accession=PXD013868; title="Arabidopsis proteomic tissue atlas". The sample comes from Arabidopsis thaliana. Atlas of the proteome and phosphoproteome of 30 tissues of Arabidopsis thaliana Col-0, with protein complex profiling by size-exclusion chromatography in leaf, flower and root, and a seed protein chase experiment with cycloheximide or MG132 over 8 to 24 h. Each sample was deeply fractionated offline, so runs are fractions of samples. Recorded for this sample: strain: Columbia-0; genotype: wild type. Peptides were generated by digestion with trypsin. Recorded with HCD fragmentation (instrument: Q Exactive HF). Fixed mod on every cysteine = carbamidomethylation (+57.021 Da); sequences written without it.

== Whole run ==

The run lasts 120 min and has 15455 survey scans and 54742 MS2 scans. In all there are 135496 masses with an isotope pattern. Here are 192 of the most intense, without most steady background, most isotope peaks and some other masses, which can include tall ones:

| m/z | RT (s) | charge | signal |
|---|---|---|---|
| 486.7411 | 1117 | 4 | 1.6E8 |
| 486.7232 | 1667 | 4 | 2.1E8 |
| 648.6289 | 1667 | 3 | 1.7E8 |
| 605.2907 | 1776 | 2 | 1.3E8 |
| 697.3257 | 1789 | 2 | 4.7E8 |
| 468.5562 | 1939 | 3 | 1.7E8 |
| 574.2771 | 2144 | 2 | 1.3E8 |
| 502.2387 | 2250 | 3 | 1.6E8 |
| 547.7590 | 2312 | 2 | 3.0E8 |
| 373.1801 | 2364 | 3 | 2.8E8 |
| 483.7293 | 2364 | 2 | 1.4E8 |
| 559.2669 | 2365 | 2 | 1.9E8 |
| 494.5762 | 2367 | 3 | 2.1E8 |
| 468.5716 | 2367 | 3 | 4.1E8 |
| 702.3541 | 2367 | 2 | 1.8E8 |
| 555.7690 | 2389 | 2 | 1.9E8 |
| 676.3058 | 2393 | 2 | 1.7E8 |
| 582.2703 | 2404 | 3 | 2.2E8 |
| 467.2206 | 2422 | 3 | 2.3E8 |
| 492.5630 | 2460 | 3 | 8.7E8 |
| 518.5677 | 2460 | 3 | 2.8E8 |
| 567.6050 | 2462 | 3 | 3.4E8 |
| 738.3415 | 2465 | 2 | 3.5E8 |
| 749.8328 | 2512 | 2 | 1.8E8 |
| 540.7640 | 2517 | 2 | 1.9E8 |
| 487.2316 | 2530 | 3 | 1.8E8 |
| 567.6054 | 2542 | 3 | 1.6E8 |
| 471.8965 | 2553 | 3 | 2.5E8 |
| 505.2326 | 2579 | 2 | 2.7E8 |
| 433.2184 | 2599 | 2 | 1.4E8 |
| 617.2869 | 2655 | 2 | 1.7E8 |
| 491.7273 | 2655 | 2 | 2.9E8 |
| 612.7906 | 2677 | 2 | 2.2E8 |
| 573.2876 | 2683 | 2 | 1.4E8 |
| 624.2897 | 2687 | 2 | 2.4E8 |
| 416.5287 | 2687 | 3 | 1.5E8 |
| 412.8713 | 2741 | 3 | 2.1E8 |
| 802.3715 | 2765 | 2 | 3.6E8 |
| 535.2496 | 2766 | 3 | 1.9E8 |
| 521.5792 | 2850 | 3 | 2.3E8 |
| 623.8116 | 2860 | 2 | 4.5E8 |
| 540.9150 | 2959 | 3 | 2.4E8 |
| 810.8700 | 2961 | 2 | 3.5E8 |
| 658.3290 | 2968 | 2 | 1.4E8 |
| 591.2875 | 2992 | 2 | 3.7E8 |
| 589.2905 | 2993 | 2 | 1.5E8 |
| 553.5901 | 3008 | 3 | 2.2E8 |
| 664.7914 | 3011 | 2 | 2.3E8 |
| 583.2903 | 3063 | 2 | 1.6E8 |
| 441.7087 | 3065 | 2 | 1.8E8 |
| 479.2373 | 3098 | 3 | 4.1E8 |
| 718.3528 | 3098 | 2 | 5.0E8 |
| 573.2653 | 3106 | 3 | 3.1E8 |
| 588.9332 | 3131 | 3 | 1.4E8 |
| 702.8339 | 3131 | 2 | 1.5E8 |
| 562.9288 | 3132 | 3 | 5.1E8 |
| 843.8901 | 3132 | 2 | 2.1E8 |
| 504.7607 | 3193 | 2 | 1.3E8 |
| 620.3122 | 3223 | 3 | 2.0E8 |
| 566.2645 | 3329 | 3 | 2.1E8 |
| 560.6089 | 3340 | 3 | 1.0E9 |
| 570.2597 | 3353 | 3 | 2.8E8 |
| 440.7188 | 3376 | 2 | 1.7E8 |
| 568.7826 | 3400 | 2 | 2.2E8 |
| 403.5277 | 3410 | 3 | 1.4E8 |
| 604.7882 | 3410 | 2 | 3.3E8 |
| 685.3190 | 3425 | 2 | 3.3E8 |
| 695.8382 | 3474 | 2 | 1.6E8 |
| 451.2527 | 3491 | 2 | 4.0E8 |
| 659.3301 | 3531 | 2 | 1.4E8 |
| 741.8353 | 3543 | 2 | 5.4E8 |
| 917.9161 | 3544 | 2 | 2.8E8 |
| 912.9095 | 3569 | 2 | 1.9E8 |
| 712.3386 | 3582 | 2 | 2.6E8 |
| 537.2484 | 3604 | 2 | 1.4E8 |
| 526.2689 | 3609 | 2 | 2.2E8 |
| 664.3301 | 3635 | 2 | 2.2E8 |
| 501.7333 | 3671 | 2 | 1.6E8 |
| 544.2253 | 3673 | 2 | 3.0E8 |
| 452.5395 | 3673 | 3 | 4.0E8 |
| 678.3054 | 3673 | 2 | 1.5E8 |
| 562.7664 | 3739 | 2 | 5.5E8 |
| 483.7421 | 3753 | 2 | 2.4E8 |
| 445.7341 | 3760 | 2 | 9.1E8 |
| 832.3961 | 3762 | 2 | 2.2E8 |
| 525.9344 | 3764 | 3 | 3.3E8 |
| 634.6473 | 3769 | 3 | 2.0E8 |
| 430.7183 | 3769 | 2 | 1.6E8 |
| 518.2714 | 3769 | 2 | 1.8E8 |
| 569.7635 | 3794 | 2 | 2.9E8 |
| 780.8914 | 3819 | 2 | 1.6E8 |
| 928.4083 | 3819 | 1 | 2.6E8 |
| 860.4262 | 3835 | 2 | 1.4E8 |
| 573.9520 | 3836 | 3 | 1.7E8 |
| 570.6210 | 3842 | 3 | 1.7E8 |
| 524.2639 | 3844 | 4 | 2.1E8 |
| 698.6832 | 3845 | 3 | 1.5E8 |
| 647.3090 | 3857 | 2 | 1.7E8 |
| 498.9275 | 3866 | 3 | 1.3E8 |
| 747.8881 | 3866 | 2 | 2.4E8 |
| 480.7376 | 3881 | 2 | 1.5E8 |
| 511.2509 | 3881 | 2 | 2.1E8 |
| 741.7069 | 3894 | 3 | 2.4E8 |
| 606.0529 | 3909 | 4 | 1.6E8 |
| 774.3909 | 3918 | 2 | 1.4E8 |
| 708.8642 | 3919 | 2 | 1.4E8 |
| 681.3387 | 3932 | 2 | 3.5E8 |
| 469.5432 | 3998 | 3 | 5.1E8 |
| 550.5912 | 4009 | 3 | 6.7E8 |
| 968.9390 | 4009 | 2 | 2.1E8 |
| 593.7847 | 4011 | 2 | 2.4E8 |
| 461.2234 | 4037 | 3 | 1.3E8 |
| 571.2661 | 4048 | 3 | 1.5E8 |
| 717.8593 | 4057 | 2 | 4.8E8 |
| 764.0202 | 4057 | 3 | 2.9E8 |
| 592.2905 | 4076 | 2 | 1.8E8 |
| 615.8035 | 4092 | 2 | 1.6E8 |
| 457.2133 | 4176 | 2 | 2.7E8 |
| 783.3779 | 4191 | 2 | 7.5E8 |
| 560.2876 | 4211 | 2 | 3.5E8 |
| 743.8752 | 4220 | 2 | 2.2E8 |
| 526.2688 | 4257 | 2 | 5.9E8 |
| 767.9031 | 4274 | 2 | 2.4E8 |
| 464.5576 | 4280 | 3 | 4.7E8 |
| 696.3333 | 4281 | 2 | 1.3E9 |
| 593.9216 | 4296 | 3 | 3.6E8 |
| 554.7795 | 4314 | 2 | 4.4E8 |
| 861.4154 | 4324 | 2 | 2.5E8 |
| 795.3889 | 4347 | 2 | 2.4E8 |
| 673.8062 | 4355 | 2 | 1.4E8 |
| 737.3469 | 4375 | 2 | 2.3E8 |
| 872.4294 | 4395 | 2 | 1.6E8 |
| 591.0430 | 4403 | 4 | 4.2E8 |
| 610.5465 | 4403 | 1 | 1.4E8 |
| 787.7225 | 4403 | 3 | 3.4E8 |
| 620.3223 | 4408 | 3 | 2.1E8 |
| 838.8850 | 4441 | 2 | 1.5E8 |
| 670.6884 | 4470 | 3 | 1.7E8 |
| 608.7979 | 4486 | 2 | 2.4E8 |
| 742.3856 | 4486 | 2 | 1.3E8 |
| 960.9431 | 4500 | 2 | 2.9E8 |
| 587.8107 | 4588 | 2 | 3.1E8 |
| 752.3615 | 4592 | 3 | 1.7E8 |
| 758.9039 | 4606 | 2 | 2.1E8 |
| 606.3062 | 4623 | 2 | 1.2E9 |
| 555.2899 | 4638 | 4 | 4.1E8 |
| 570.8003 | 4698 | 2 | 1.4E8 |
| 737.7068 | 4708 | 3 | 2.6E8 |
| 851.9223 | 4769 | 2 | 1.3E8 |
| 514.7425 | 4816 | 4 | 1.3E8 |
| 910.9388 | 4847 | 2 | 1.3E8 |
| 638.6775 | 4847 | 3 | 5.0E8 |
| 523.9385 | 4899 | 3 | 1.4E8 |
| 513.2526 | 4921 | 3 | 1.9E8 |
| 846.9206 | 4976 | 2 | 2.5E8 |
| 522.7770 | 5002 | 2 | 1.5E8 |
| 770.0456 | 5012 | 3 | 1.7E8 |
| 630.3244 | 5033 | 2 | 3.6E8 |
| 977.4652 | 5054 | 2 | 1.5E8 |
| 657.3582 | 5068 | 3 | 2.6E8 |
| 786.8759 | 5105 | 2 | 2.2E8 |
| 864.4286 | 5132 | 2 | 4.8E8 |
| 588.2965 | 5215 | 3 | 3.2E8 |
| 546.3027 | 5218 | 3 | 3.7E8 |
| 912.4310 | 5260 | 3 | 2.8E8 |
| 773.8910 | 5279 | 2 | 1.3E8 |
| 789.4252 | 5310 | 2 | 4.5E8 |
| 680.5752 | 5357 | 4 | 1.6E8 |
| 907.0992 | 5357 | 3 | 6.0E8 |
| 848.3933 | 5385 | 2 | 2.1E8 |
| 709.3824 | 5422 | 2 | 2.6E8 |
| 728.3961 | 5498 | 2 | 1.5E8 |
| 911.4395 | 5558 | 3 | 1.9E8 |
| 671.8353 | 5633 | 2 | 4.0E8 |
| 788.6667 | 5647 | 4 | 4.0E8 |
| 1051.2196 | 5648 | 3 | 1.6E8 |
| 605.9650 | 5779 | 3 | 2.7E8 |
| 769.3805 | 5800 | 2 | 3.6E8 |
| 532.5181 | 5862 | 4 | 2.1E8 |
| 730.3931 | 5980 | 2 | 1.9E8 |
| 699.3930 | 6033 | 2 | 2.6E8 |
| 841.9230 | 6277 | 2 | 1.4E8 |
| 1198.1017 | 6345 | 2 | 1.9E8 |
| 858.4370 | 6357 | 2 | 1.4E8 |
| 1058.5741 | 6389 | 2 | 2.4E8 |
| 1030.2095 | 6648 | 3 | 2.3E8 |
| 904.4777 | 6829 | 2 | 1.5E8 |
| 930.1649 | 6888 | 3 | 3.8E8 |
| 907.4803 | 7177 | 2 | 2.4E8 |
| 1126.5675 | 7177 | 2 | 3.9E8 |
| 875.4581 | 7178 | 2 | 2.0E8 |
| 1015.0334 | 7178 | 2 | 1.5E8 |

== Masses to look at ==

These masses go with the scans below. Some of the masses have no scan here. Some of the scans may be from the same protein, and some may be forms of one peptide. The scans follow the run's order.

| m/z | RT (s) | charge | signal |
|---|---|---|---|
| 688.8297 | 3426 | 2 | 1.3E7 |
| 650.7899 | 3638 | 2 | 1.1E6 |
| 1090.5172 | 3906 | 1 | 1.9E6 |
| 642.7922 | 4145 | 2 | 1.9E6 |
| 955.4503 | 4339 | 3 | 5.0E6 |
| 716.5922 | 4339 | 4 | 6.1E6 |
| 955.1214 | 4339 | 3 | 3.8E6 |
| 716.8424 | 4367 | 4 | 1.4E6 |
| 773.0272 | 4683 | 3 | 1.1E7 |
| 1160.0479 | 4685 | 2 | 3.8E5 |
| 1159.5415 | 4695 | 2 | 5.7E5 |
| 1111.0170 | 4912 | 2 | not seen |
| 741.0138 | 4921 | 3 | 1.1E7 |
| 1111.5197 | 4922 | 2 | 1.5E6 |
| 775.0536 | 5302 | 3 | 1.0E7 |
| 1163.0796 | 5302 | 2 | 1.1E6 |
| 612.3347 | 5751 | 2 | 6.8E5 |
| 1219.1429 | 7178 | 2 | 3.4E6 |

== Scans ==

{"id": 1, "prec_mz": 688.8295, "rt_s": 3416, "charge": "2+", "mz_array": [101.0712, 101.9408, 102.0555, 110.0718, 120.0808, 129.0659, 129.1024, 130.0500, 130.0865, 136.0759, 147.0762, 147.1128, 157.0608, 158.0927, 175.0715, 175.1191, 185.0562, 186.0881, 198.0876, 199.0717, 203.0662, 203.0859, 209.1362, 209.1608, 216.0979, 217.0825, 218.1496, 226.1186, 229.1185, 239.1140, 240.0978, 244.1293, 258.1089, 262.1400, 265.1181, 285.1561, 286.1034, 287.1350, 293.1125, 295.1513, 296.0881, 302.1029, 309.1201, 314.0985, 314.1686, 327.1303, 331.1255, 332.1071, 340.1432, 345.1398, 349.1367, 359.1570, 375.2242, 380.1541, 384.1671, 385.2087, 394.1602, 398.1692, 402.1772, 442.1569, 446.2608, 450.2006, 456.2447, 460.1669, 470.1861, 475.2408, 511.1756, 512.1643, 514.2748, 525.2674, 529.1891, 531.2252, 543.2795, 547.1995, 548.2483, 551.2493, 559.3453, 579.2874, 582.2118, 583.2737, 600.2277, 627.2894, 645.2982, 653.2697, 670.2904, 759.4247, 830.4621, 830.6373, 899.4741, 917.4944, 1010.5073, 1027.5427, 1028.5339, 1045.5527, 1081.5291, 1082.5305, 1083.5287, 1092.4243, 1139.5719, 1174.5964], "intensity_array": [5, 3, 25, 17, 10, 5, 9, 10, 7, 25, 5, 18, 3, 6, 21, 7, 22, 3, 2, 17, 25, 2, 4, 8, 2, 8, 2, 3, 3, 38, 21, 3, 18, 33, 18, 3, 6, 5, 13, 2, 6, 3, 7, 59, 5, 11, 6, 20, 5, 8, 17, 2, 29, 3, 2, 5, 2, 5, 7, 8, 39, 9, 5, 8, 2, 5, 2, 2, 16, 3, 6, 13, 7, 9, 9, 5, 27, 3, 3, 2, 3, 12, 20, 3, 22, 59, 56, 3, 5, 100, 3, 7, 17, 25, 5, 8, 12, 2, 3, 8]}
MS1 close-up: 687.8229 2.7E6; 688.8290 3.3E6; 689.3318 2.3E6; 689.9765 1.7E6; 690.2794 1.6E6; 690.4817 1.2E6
Top hit: DSEQSAAELALDK - 99%
Fragment assignments: {"y9": 917.4944, "y7": 759.4247, "b3-H2O": 314.0985, "y8": 830.4621, "y4": 446.2608, "y2": 262.1400, "y3": 375.2242, "y5": 559.3453, "Imm-E": 102.0555, "b2": 203.0662, "y10": 1045.5527, "b2-H2O": 185.0562, "internal-EQ-H2O": 240.0978, "a2": 175.0715, "b3": 332.1071, "internal-EQ": 258.1089, "y1": 147.1128, "internal-SE-H2O": 199.0717, "y10-NH3": 1028.5339, "y10-H2O++": 514.2748, "internal-SEQ-H2O": 327.1303, "y1-H2O": 129.1024, "b5": 547.1995, "b4-H2O": 442.1569, "internal-SE": 217.0825, "internal-SEQ": 345.1398, "b4": 460.1669, "y11": 1174.5964, "y1-NH3": 130.0865, "y10-H2O": 1027.5427, "b5-H2O": 529.1891, "internal-AAEL": 385.2087, "internal-QSA": 287.1350, "internal-AEL": 314.1686, "Imm-Q": 101.0712, "b6-H2O": 600.2277, "internal-LD": 229.1185, "y11-NH3++": 579.2874, "y2-H2O": 244.1293, "internal-QS-H2O": 198.0876, "internal-QS": 216.0979, "internal-SAAE": 359.1570}

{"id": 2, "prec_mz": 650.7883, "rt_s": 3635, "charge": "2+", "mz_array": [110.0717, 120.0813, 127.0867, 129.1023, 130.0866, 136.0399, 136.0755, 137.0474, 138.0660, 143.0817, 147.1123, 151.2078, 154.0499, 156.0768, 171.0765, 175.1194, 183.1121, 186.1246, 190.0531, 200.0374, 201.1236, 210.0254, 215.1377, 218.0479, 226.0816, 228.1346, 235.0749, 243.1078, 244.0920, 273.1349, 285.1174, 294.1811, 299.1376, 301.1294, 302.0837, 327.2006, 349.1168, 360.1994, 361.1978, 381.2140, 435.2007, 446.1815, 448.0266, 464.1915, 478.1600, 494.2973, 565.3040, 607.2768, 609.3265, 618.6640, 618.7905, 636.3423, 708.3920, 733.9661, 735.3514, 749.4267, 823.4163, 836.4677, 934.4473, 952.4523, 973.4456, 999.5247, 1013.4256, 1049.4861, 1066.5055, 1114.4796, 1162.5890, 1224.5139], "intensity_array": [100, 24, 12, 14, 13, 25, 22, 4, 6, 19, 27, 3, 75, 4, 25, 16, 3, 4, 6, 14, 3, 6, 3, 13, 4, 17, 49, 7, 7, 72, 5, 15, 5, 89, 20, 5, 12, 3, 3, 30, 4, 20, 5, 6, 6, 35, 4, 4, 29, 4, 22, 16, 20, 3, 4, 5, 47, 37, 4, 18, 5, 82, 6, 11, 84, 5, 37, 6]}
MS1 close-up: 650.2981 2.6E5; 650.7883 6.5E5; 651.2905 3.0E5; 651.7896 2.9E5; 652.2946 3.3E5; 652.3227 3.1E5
Top hit: SM(ox)NEDVDLSFK - 99%
Fragment assignments: {"y9": 1066.5055, "b2": 235.0749, "y7": 823.4163, "y4": 494.2973, "y3": 381.2140, "y5": 609.3265, "y1": 147.1123, "b2-CH4SO": 171.0765, "Imm-F": 120.0813, "prec-CH4SO++": 618.7905, "y6": 708.3920, "y8": 952.4523, "y2": 294.1811, "y1-H2O": 129.1023, "y1-NH3": 130.0866, "b3": 349.1168, "y9-NH3": 1049.4861, "b4": 478.1600, "b3-CH4SO": 285.1174, "y8-H2O": 934.4473, "y10++": 607.2768}
Likely also present: HYYSIAINYR (2+), giving y1 175.1194, b2 301.1294, b3 464.1915, y5 636.3423, y6 749.4267, y7 836.4677, y8 999.5247, y9 1162.5890

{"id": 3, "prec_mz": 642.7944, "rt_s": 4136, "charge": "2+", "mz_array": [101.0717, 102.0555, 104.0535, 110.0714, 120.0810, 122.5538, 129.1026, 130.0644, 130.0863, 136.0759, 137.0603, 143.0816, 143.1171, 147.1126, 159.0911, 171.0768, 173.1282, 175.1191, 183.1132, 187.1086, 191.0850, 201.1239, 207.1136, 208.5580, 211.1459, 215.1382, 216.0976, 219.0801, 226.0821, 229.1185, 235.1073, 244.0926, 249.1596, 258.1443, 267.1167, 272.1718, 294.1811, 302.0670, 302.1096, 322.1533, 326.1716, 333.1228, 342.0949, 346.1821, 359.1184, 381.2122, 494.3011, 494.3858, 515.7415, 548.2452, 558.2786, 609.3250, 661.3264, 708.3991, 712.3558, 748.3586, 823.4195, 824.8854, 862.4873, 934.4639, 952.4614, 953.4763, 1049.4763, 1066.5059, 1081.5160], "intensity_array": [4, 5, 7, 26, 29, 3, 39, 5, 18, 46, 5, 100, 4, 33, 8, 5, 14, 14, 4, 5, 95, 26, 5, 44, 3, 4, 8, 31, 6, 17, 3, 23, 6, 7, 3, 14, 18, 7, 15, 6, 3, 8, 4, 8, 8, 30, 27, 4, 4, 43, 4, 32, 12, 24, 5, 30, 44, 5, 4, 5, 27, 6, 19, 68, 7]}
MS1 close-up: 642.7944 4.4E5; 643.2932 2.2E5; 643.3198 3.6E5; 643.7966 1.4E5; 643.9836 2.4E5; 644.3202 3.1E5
Compared with scan 2, the neutral mass is about 15.99 Da lighter. The peaks in common include scan 2's y2, y3, y4, y5, y6, y7, y8 and y9. Shifted by that mass: that scan's b2 to 219.0801, b3 to 333.1228.
Top hit: SMNEDVDLSFK - 99%
Fragment assignments: {"a2": 191.0850, "y9": 1066.5059, "y7": 823.4195, "y1-H2O": 129.1026, "y1": 147.1126, "y5": 609.3250, "b2": 219.0801, "y3": 381.2122, "Imm-F": 120.0810, "y4": 494.3011, "y8": 952.4614, "internal-LS": 201.1239, "y6": 708.3991, "internal-NE": 244.0926, "y9-NH3": 1049.4763, "y1-NH3": 130.0863, "y2": 294.1811, "internal-DL": 229.1185, "internal-LS-CO": 173.1282, "internal-NED": 359.1184, "b3": 333.1228, "internal-NE-CO": 216.0976, "Imm-M": 104.0535, "internal-NE-H2O": 226.0821, "Imm-E": 102.0555, "internal-SF-CO": 207.1136, "internal-LS-H2O": 183.1132, "internal-SF": 235.1073}

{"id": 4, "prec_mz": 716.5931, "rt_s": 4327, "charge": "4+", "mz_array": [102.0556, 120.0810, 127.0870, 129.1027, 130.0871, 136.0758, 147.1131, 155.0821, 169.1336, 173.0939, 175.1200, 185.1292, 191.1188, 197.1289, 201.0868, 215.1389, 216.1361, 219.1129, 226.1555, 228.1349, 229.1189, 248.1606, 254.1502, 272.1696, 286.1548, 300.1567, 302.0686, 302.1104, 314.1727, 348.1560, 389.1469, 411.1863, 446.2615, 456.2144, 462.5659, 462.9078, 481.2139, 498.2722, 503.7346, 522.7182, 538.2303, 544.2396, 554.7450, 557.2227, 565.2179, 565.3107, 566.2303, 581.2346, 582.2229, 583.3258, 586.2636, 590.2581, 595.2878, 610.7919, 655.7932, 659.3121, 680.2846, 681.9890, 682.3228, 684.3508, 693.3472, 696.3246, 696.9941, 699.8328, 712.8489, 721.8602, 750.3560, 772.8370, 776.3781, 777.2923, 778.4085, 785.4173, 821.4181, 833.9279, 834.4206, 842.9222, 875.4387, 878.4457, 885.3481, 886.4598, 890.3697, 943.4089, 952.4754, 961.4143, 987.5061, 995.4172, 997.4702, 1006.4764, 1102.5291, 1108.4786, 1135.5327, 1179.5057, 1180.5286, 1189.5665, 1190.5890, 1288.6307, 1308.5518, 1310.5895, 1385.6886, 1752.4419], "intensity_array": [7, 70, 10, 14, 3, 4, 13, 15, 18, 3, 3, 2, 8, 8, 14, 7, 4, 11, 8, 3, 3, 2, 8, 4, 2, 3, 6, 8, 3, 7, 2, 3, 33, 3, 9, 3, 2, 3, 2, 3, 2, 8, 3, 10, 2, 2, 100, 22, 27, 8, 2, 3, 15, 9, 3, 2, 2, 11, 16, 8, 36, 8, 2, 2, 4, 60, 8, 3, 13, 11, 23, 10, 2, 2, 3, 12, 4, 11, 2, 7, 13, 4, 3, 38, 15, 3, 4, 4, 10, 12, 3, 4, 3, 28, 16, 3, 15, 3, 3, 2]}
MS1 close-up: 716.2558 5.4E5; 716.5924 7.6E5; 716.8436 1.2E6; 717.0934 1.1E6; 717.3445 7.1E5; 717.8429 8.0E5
Top hit: SKEDDSDLAFAELGPVSDTTTTHPTTK - 99%
Fragment assignments: {"Imm-F": 120.0810, "y14++": 721.8602, "b9": 961.4143, "y13++": 693.3472, "y4": 446.2615, "y11": 1189.5665, "y15++": 778.4085, "internal-PV-CO": 169.1336, "internal-GP": 155.0821, "b12": 1308.5518, "y9": 987.5061, "y11++": 595.2878, "internal-AE": 201.0868, "y1-H2O": 129.1027, "b8": 890.3697, "y1": 147.1131, "y16++": 842.9222, "b10": 1108.4786, "b7": 777.2923, "internal-AF": 219.1129, "y17++": 878.4457, "internal-GP-CO": 127.0870, "b5-H2O": 557.2227, "y10": 1102.5291, "y7": 785.4173, "y13+++": 462.5659, "y13-H2O++": 684.3508, "internal-PV": 197.1289, "internal-GPV": 254.1502, "y5": 583.3258, "internal-AF-CO": 191.1188, "y8": 886.4598, "Imm-E": 102.0556, "internal-FAE": 348.1560, "b11": 1179.5057, "b2": 216.1361, "y14-H2O++": 712.8489, "b9-H2O": 943.4089, "internal-DL": 229.1189, "b10++": 554.7450, "internal-AEL": 314.1727, "y13": 1385.6886, "y16-NH3++": 834.4206, "b11++": 590.2581, "y12": 1288.6307, "y1-NH3": 130.0871, "b3++": 173.0939, "internal-DLA": 300.1567, "y16-H2O++": 833.9279, "internal-LA": 185.1292, "y5-H2O": 565.3107, "b9++": 481.2139, "b7++": 389.1469, "y2": 248.1606}

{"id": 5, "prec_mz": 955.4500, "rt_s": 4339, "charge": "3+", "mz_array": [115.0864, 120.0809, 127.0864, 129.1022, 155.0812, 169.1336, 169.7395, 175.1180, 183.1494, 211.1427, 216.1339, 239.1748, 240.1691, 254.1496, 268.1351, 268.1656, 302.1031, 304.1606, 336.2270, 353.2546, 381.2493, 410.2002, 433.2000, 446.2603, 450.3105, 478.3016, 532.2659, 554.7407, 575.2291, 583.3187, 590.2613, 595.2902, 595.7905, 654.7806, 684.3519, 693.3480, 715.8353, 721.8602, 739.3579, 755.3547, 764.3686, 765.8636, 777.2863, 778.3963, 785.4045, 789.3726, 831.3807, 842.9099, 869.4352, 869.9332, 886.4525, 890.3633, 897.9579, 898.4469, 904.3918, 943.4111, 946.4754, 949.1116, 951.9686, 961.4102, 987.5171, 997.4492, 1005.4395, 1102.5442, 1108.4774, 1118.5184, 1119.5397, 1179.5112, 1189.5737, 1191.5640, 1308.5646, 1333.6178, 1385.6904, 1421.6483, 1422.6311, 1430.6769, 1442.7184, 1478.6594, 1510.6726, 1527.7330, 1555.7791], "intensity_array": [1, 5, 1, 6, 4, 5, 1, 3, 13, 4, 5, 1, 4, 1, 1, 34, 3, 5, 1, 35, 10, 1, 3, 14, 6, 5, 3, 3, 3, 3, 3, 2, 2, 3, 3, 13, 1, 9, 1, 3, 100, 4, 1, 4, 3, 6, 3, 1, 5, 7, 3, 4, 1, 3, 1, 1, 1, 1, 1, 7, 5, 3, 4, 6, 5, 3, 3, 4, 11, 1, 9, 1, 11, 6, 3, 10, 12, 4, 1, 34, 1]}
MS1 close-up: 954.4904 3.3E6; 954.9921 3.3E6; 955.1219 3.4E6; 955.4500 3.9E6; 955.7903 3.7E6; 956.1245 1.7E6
Top hit: SKEDDSDLAFAELGPVSDTTTTHPTTK picked at isotope +1 - 99%
Fragment assignments: {"internal-LGP": 268.1656, "y4": 446.2603, "y13++": 693.3480, "y14": 1442.7184, "y11": 1189.5737, "y13": 1385.6904, "b12": 1308.5646, "y14++": 721.8602, "b9": 961.4102, "y17-NH3++": 869.9332, "y1-H2O": 129.1022, "b13": 1421.6483, "y10": 1102.5442, "y9": 987.5171, "b10": 1108.4774, "Imm-F": 120.0809, "y8-NH3": 869.4352, "b2": 216.1339, "b14": 1478.6594, "y15++": 778.3963, "b11": 1179.5112, "b8": 890.3633, "b12++": 654.7806, "b11++": 590.2613, "b10++": 554.7407, "y5": 583.3187, "y8": 886.4525, "b5": 575.2291, "y7": 785.4045, "y13-H2O++": 684.3519, "y11++ iso1": 595.7905, "y11++": 595.2902, "y15": 1555.7791, "internal-GPV": 254.1496, "b9-H2O": 943.4111, "y16++": 842.9099, "y18++": 951.9686, "prec-H2O+++": 949.1116, "b7": 777.2863}

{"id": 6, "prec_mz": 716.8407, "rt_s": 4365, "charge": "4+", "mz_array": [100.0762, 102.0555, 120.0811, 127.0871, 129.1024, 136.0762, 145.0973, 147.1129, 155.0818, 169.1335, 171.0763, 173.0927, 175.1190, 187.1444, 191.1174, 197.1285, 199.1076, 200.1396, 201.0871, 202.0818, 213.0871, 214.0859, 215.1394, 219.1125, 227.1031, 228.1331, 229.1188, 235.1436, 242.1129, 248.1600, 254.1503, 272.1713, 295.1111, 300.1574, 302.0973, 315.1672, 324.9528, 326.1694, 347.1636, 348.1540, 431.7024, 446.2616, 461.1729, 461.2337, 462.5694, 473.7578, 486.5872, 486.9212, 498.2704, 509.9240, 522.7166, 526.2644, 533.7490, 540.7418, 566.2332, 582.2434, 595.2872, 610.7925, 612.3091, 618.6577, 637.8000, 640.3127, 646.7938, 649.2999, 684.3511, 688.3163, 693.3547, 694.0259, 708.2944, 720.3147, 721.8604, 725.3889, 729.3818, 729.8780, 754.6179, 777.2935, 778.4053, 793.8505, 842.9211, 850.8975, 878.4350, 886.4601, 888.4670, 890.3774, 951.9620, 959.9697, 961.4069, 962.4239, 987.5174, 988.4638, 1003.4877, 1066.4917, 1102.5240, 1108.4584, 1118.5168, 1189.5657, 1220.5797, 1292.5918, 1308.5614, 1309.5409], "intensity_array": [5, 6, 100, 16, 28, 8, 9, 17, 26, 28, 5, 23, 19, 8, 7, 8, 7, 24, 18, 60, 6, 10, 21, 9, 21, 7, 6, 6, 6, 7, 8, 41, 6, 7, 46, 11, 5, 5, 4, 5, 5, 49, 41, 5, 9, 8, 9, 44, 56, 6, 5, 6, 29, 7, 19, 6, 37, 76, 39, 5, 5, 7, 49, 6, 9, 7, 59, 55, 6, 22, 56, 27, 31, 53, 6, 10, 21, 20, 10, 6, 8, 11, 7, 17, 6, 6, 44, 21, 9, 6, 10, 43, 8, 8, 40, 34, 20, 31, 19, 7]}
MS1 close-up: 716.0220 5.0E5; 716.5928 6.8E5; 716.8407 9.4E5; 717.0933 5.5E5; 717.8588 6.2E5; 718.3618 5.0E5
Top hit: SKEDDSDLAFAELGPVSDTTTTHPTTK picked at isotope +1 - 99%
Fragment assignments: {"Imm-F": 120.0811, "y13++": 693.3547, "y14++": 721.8604, "y4": 446.2616, "b9": 961.4069, "y11++": 595.2872, "y11": 1189.5657, "y1-H2O": 129.1024, "b3++": 173.0927, "y15++": 778.4053, "b12": 1308.5614, "b8": 890.3774, "y1": 147.1129, "y8": 886.4601, "b7": 777.2935, "y16++": 842.9211, "y9": 987.5174, "y13+++": 462.5694, "y13-H2O++": 684.3511, "y10": 1102.5240, "b10": 1108.4584, "y17++": 878.4350, "internal-GPV": 254.1503, "y2": 248.1600, "b2-NH3": 199.1076, "internal-DLA": 300.1574, "y18++": 951.9620, "Imm-E": 102.0555, "internal-FAE": 348.1540}

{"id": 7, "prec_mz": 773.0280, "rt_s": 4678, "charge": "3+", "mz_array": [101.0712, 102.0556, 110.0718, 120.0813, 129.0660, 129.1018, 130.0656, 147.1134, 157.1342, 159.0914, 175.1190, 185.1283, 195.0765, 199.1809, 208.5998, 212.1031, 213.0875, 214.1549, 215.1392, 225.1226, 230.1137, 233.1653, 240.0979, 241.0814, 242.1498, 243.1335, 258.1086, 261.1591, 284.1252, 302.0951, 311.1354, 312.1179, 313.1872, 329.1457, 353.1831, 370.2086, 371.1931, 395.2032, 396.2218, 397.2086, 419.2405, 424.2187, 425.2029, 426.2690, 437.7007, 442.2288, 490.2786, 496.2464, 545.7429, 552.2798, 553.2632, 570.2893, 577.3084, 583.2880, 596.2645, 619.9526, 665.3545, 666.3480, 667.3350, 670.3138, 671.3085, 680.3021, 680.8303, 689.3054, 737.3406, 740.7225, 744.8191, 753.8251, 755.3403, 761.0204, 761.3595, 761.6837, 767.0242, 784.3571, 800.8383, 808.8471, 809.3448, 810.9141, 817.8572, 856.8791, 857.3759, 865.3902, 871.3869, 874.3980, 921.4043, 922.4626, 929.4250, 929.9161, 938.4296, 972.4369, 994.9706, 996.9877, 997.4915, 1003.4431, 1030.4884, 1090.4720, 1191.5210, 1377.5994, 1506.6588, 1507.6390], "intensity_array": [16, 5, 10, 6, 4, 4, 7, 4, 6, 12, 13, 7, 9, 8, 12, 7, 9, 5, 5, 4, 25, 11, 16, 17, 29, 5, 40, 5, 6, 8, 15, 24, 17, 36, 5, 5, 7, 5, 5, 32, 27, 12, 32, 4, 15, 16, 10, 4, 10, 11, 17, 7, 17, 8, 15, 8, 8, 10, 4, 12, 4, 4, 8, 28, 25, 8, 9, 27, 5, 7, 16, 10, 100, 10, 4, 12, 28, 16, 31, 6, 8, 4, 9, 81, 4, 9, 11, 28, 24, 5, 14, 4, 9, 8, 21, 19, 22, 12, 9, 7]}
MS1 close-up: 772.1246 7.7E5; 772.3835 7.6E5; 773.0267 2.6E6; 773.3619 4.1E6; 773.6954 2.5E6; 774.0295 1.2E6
Top hit: QEALQLQEWTSEHCSAPFR - 99%
Fragment assignments: {"prec-H2O+++": 767.0242, "y7": 874.3980, "b2": 258.1086, "b3": 329.1457, "b4-NH3": 425.2029, "y13++": 817.8572, "internal-LQ": 242.1498, "y15-NH3++": 929.9161, "y13-NH3++": 809.3448, "y11++": 689.3054, "y3": 419.2405, "y12++": 753.8251, "y6": 737.3406, "a2": 230.1137, "y15++": 938.4296, "b3-NH3": 312.1179, "y10": 1191.5210, "y17++": 1030.4884, "y9": 1090.4720, "y5": 577.3084, "b5-NH3": 553.2632, "b2-NH3": 241.0814, "internal-ALQ": 313.1872, "b2-H2O": 240.0979, "b4": 442.2288, "a1": 101.0712, "y7++": 437.7007, "b3-H2O": 311.1354, "y10++": 596.2645, "y16++": 994.9706, "y1": 175.1190, "y11": 1377.5994, "y13-H2O++": 808.8471, "Imm-W": 159.0914, "b4-H2O": 424.2187, "b5-H2O": 552.2798, "y15-H2O++": 929.4250, "Imm-H": 110.0718, "y4": 490.2786, "y9++": 545.7429, "b6-NH3": 666.3480, "y12-H2O++": 744.8191, "y12": 1506.6588, "b8-H2O": 922.4626, "y8": 1003.4431, "y7-NH3": 857.3759, "internal-LQE": 371.1931, "b5": 570.2893, "internal-AL": 185.1283, "internal-AL-CO": 157.1342, "Imm-F": 120.0813, "internal-LQE-H2O": 353.1831, "internal-LQ-CO": 214.1549, "Imm-E": 102.0556, "internal-QLQ": 370.2086, "y11-H2O++": 680.3021, "y14-H2O++": 865.3902, "internal-ALQL": 426.2690}

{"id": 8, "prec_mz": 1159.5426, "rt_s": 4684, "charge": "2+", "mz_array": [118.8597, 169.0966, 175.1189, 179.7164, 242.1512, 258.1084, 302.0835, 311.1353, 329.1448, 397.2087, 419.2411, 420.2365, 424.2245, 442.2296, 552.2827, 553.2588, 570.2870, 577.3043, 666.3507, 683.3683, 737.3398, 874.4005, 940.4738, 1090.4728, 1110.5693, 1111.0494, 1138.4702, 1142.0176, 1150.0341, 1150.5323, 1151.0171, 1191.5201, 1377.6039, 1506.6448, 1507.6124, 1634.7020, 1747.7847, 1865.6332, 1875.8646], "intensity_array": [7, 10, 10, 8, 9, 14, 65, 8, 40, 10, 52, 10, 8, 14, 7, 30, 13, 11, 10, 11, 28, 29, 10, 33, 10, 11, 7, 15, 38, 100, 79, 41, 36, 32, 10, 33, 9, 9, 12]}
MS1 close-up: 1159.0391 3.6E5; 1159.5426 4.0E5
Top hit: QEALQLQEWTSEHCSAPFR picked at isotope +1 - 99%
Fragment assignments: {"prec-NH3++": 1150.5323, "y3": 419.2411, "y10": 1191.5201, "b3": 329.1448, "prec-H2O++": 1150.0341, "y11": 1377.6039, "y9": 1090.4728, "y13": 1634.7020, "y12": 1506.6448, "b5-NH3": 553.2588, "y7": 874.4005, "y6": 737.3398, "b2": 258.1084, "b4": 442.2296, "b5": 570.2870, "y5": 577.3043, "b6": 683.3683, "internal-AP": 169.0966, "y1": 175.1189, "b6-NH3": 666.3507, "b8": 940.4738, "internal-LQ": 242.1512, "y14": 1747.7847, "b3-H2O": 311.1353, "b5-H2O": 552.2827}

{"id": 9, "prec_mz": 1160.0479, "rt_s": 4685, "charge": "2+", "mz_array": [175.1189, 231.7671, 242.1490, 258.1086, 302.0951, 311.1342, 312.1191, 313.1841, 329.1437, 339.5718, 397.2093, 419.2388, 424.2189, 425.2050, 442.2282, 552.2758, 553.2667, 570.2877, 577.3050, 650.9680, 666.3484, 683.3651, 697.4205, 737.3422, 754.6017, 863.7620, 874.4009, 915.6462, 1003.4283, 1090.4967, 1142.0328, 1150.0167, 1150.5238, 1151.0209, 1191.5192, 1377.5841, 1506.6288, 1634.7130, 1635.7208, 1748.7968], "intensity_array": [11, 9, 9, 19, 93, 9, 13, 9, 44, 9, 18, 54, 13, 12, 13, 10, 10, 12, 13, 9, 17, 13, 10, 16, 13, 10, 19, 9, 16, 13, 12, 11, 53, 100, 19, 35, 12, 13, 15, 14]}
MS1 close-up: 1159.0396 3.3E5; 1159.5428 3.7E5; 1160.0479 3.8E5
Top hit: QEALQLQEWTSEHCSAPFR picked at isotope +2 - 90%
Fragment assignments: {"prec-NH3++ iso1": 1151.0209, "y3": 419.2388, "prec-NH3++": 1150.5238, "b3": 329.1437, "y11": 1377.5841, "b2": 258.1086, "y10": 1191.5192, "y7": 874.4009, "b6-NH3": 666.3484, "y6": 737.3422, "y8": 1003.4283, "y13 iso1": 1635.7208, "y5": 577.3050, "b4-H2O": 424.2189, "b6": 683.3651, "b3-NH3": 312.1191, "b4": 442.2282, "y13": 1634.7130, "b4-NH3": 425.2050, "y12": 1506.6288, "b5": 570.2877, "prec-H2O++": 1150.0167, "y1": 175.1189, "b5-NH3": 553.2667, "b5-H2O": 552.2758, "internal-LQ": 242.1490, "b3-H2O": 311.1342, "internal-ALQ": 313.1841}

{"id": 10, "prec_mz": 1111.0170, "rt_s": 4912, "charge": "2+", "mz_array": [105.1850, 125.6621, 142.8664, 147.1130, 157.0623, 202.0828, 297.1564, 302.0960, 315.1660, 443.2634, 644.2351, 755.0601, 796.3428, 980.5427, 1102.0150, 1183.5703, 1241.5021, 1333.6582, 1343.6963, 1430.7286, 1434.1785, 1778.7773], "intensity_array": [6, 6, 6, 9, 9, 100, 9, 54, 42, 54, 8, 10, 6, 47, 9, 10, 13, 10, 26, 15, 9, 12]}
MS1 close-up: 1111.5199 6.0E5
Top hit: SDMYFFSPEHPPLTEPAQK - 90%
Fragment assignments: {"y4": 443.2634, "y9": 980.5427, "y12": 1343.6963, "y13": 1430.7286, "b10": 1241.5021, "b15": 1778.7773, "prec-H2O++": 1102.0150, "internal-PAQ": 297.1564, "y1": 147.1130, "b5": 644.2351}

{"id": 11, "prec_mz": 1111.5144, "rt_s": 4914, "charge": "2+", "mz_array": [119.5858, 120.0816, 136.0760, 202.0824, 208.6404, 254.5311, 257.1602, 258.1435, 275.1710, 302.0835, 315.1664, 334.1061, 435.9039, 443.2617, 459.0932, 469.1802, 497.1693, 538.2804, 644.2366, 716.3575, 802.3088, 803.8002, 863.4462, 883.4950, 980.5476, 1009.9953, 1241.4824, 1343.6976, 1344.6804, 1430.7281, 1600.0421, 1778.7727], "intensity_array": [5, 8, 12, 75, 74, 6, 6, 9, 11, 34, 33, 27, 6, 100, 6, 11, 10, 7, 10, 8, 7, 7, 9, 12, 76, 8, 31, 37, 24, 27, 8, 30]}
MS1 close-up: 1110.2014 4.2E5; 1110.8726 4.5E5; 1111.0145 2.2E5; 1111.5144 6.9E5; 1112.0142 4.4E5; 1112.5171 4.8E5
Top hit: SDMYFFSPEHPPLTEPAQK picked at isotope +1 - 99%
Fragment assignments: {"y4": 443.2617, "y9": 980.5476, "y12": 1343.6976, "b10": 1241.4824, "b15": 1778.7727, "b3": 334.1061, "y13": 1430.7281, "Imm-Y": 136.0760, "y8": 883.4950, "y2": 275.1710, "b5": 644.2366, "b4": 497.1693, "y2-NH3": 258.1435, "Imm-F": 120.0816, "y17++": 1009.9953, "y2-H2O": 257.1602}

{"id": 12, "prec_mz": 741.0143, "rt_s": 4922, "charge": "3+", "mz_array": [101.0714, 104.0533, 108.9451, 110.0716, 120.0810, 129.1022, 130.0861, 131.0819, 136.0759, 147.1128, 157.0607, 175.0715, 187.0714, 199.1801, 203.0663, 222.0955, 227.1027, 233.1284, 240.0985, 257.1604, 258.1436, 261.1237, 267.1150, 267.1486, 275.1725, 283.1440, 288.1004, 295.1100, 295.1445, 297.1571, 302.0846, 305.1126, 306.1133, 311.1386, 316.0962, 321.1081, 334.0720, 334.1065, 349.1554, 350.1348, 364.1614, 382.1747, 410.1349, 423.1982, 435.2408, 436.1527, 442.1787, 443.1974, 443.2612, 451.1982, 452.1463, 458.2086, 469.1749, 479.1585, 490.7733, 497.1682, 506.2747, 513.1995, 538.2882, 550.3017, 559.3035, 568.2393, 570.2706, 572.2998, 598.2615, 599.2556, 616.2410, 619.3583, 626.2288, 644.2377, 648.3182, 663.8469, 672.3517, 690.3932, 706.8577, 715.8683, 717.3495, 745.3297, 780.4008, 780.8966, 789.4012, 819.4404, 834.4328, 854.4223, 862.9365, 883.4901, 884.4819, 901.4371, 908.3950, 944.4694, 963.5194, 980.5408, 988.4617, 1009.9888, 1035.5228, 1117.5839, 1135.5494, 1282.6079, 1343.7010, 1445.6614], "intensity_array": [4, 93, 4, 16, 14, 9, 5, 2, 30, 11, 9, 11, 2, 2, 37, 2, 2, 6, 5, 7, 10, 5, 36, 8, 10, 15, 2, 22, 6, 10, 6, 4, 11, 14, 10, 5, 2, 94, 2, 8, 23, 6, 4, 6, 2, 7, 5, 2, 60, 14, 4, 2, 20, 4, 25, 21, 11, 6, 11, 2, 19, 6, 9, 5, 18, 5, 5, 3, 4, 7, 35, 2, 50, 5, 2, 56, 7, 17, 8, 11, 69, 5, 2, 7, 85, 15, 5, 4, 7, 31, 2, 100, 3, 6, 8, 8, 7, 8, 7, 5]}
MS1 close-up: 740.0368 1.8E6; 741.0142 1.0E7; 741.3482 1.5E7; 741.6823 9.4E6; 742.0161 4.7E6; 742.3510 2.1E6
Same neutral mass as scan 10, in a different charge state and at about the same time. Shared peaks include that scan's b5, y1, y4, y9 and y12.
Top hit: SDMYFFSPEHPPLTEPAQK - 99%
Fragment assignments: {"y9": 980.5408, "b3": 334.1065, "Imm-M": 104.0533, "y15++": 862.9365, "y14++": 789.4012, "y4": 443.2612, "y13++": 715.8683, "y12++": 672.3517, "b2": 203.0663, "internal-MY-CO": 267.1150, "y16++": 944.4694, "Imm-Y": 136.0759, "y9++": 490.7733, "internal-PEH": 364.1614, "internal-MY": 295.1100, "b4": 497.1682, "a4": 469.1749, "y10++": 559.3035, "Imm-H": 110.0716, "y8": 883.4901, "internal-YF-CO": 283.1440, "internal-YF": 311.1386, "Imm-F": 120.0810, "internal-PPLTE": 538.2882, "y1": 147.1128, "a3": 306.1133, "y14-H2O++ iso1": 780.8966, "a2": 175.0715, "y2": 275.1725, "b3-H2O": 316.0962, "y2-NH3": 258.1436, "internal-PAQ": 297.1571, "y1-H2O": 129.1022, "internal-FF-CO": 267.1486, "y14-H2O++": 780.4008, "b5": 644.2377, "y15-NH3++": 854.4223, "y12": 1343.7010, "y2-H2O": 257.1604, "y17++": 1009.9888, "internal-FF": 295.1445, "internal-FFS": 382.1747, "a5": 616.2410, "internal-MYF": 442.1787, "y1-NH3": 130.0861, "y5": 572.2998, "b5-H2O": 626.2288, "Imm-Q": 101.0714, "b4-H2O": 479.1585, "internal-DMY": 410.1349, "internal-PE": 227.1027, "internal-YFF": 458.2086, "y9-NH3": 963.5194, "y10-H2O++": 550.3017, "y13-H2O++": 706.8577}
Likely also present: GEPYSEEAIALM(ox)R (2+), giving b2 187.0714, y3 435.2408, y4 506.2747, y5 619.3583, y6 690.3932, y7 819.4404

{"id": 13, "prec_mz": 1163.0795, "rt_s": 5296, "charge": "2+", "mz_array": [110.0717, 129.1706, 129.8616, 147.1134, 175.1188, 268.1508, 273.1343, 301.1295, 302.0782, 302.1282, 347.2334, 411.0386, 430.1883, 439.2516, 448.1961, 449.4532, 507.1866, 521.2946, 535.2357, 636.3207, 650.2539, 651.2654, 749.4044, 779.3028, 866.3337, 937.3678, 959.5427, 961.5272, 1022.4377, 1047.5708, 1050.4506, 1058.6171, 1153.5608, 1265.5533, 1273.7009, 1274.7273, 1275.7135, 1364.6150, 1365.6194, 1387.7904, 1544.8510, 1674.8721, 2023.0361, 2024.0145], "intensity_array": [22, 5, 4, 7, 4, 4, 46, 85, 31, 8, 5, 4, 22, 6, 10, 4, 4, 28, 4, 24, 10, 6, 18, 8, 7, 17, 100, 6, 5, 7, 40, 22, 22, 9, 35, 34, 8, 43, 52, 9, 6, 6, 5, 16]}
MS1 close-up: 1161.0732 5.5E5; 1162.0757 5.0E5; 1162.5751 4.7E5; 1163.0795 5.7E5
Top hit: HYFSDESAISQVPILDSSSIK picked at isotope +2 - 99%
Fragment assignments: {"y9": 959.5427, "b2": 301.1295, "b12 iso1": 1365.6194, "a2": 273.1343, "b12": 1364.6150, "b9": 1050.4506, "y12": 1273.7009, "y5": 521.2946, "y6": 636.3207, "prec-NH3++": 1153.5608, "Imm-H": 110.0717, "b3-H2O": 430.1883, "y10": 1058.6171, "y7": 749.4044, "b8": 937.3678, "b5": 650.2539, "b3": 448.1961, "b11": 1265.5533, "b6": 779.3028, "b7": 866.3337, "y1": 147.1134, "y15": 1544.8510, "y19": 2023.0361, "y3": 347.2334, "b4": 535.2357}

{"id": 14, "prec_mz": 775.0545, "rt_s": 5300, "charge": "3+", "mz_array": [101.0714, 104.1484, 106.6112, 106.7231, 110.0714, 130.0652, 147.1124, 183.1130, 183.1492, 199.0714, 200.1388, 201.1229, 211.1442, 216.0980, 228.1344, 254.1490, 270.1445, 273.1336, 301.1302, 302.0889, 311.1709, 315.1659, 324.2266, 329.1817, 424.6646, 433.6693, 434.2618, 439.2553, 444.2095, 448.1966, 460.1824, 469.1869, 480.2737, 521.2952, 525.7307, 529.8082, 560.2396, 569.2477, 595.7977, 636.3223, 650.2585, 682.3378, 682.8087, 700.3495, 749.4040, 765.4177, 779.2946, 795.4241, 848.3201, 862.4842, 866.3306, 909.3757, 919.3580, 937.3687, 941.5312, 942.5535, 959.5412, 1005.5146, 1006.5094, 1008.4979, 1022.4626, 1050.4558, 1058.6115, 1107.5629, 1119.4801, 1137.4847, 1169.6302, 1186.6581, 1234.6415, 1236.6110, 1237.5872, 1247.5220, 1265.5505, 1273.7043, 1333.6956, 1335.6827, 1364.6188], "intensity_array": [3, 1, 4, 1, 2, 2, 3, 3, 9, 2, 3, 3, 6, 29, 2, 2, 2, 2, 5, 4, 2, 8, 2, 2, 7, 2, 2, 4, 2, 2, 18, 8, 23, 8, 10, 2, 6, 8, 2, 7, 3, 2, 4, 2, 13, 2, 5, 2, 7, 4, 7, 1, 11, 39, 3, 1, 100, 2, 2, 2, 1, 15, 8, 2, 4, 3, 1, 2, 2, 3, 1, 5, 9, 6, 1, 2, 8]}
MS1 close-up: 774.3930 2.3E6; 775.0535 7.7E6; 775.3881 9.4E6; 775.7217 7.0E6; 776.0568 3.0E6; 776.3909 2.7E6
Top hit: HYFSDESAISQVPILDSSSIK - 99%
Fragment assignments: {"y9": 959.5412, "b8": 937.3687, "internal-SQ": 216.0980, "y9++": 480.2737, "b8-H2O++": 460.1824, "b9": 1050.4558, "y7": 749.4040, "b8-H2O": 919.3580, "b9++": 525.7307, "internal-PI-CO": 183.1492, "b11": 1265.5505, "b8++": 469.1869, "b10++": 569.2477, "b12": 1364.6188, "y5": 521.2952, "y10": 1058.6115, "internal-SQV": 315.1659, "b7-H2O": 848.3201, "y6": 636.3223, "b7-H2O++": 424.6646, "b7": 866.3306, "y12": 1273.7043, "internal-PI": 211.1442, "b10-H2O++": 560.2396, "b11-H2O": 1247.5220, "b2": 301.1302, "b6": 779.2946, "internal-PILD": 439.2553, "b10-H2O": 1119.4801, "b12++": 682.8087, "y8": 862.4842, "Imm-Q": 101.0714, "internal-IS-H2O": 183.1130, "internal-IS": 201.1229, "y1": 147.1124, "b5": 650.2585, "internal-QV-CO": 200.1388, "y9-H2O": 941.5312, "b10": 1137.4847, "internal-ISQ": 329.1817, "y11": 1186.6581, "b7++": 433.6693, "internal-PIL": 324.2266, "y4": 434.2618, "Imm-H": 110.0714, "a2": 273.1336, "y10++": 529.8082, "b3": 448.1966, "internal-ISQ-H2O": 311.1709, "internal-QV": 228.1344, "y11-NH3": 1169.6302, "a8": 909.3757, "a9": 1022.4626}

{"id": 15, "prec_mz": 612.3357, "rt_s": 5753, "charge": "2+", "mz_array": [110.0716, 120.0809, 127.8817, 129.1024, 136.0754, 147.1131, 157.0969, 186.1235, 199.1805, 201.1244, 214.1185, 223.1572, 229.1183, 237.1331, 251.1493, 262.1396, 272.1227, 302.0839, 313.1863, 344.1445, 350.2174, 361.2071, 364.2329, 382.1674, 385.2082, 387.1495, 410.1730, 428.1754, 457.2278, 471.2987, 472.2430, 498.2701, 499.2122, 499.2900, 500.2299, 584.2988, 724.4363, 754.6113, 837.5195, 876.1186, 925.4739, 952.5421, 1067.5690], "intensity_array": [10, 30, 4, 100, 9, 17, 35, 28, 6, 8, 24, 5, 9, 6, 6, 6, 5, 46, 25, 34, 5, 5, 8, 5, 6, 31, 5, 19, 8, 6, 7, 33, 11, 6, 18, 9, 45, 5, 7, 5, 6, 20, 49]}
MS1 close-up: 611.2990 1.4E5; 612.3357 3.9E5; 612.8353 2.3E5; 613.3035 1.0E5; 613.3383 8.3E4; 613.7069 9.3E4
Top hit: (carb)-IDDIIIHVDK - 85%
Fragment assignments: {"a1": 129.1024, "y9": 1067.5690, "y6": 724.4363, "b1": 157.0969, "internal-DDI": 344.1445, "y4": 498.2701, "b3": 387.1495, "y8": 952.5421, "b4": 500.2299, "y1": 147.1131, "Imm-H": 110.0716, "internal-DI": 229.1183, "internal-DI-CO": 201.1244, "internal-IIH": 364.2329, "internal-DDII": 457.2278, "y7": 837.5195, "internal-HV": 237.1331, "internal-IH": 251.1493, "y2": 262.1396, "b2": 272.1227, "internal-IHV": 350.2174, "y3": 361.2071}

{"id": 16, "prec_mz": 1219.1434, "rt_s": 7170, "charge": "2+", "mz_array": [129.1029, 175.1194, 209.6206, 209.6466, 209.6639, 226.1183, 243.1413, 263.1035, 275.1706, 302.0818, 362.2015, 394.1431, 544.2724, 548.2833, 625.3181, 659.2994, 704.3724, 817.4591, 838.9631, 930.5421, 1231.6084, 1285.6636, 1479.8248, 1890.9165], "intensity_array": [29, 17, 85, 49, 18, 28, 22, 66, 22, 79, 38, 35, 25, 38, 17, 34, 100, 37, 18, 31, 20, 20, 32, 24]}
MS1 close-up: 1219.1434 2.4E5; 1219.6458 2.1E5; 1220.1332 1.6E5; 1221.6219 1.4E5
Top hit: NKSDVDGELTTAYLLLGVWSQK - 90%
Fragment assignments: {"y6": 704.3724, "y4": 548.2833, "y3": 362.2015, "y7": 817.4591, "b6": 659.2994, "y13": 1479.8248, "y8": 930.5421, "y1-H2O": 129.1029, "b2-NH3": 226.1183, "b5": 544.2724, "y2": 275.1706, "b2": 243.1413}

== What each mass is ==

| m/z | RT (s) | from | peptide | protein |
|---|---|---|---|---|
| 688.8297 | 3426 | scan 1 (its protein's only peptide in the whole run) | DSEQSAAELALDK | HEN1 (rests on one peptide) |
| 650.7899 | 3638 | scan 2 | SM(ox)NEDVDLSFK | CLPT1 |
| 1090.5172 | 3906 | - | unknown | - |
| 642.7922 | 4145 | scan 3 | SMNEDVDLSFK | CLPT1 |
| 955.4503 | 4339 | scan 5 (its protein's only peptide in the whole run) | SKEDDSDLAFAELGPVSDTTTTHPTTK picked at isotope +1 | MNU2 (rests on one peptide) |
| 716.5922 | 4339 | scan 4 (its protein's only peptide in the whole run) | SKEDDSDLAFAELGPVSDTTTTHPTTK | MNU2 (rests on one peptide) |
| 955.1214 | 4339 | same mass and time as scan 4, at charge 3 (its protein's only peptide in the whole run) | SKEDDSDLAFAELGPVSDTTTTHPTTK | MNU2 (rests on one peptide) |
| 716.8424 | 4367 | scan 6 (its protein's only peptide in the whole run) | SKEDDSDLAFAELGPVSDTTTTHPTTK picked at isotope +1 | MNU2 (rests on one peptide) |
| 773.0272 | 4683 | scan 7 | QEALQLQEWTSEHCSAPFR | non-specific serine/threonine protein kinase (A0A178UQ32) |
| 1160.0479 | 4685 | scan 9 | QEALQLQEWTSEHCSAPFR picked at isotope +2 | non-specific serine/threonine protein kinase (A0A178UQ32) |
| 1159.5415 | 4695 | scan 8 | QEALQLQEWTSEHCSAPFR picked at isotope +1 | non-specific serine/threonine protein kinase (A0A178UQ32) |
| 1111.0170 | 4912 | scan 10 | SDMYFFSPEHPPLTEPAQK | CLPT1 |
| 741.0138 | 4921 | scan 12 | SDMYFFSPEHPPLTEPAQK | CLPT1 |
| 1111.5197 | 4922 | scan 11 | SDMYFFSPEHPPLTEPAQK picked at isotope +1 | CLPT1 |
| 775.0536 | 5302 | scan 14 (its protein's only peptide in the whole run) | HYFSDESAISQVPILDSSSIK | ETG1 (rests on one peptide) |
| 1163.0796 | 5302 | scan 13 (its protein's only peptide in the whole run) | HYFSDESAISQVPILDSSSIK picked at isotope +2 | ETG1 (rests on one peptide) |
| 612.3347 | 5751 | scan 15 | (carb)-IDDIIIHVDK | non-specific serine/threonine protein kinase (A0A178UQ32) |
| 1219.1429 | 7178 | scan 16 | NKSDVDGELTTAYLLLGVWSQK | CLPT1 |

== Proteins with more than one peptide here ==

- Scans 2, 3, 10, 11, 12 and 16: 3 peptides of ATP-dependent Clp protease ATP-binding subunit CLPT1, chloroplastic (CLPT1, Q93WL3). These scans cover residues 151-169, 179-200 and 224-234 of its 238 residues.
- Scans 7, 8, 9 and 15: 2 peptides of non-specific serine/threonine protein kinase (At5g08160, A0A178UQ32). These scans cover residues 224-242 and 331-340 of its 347 residues.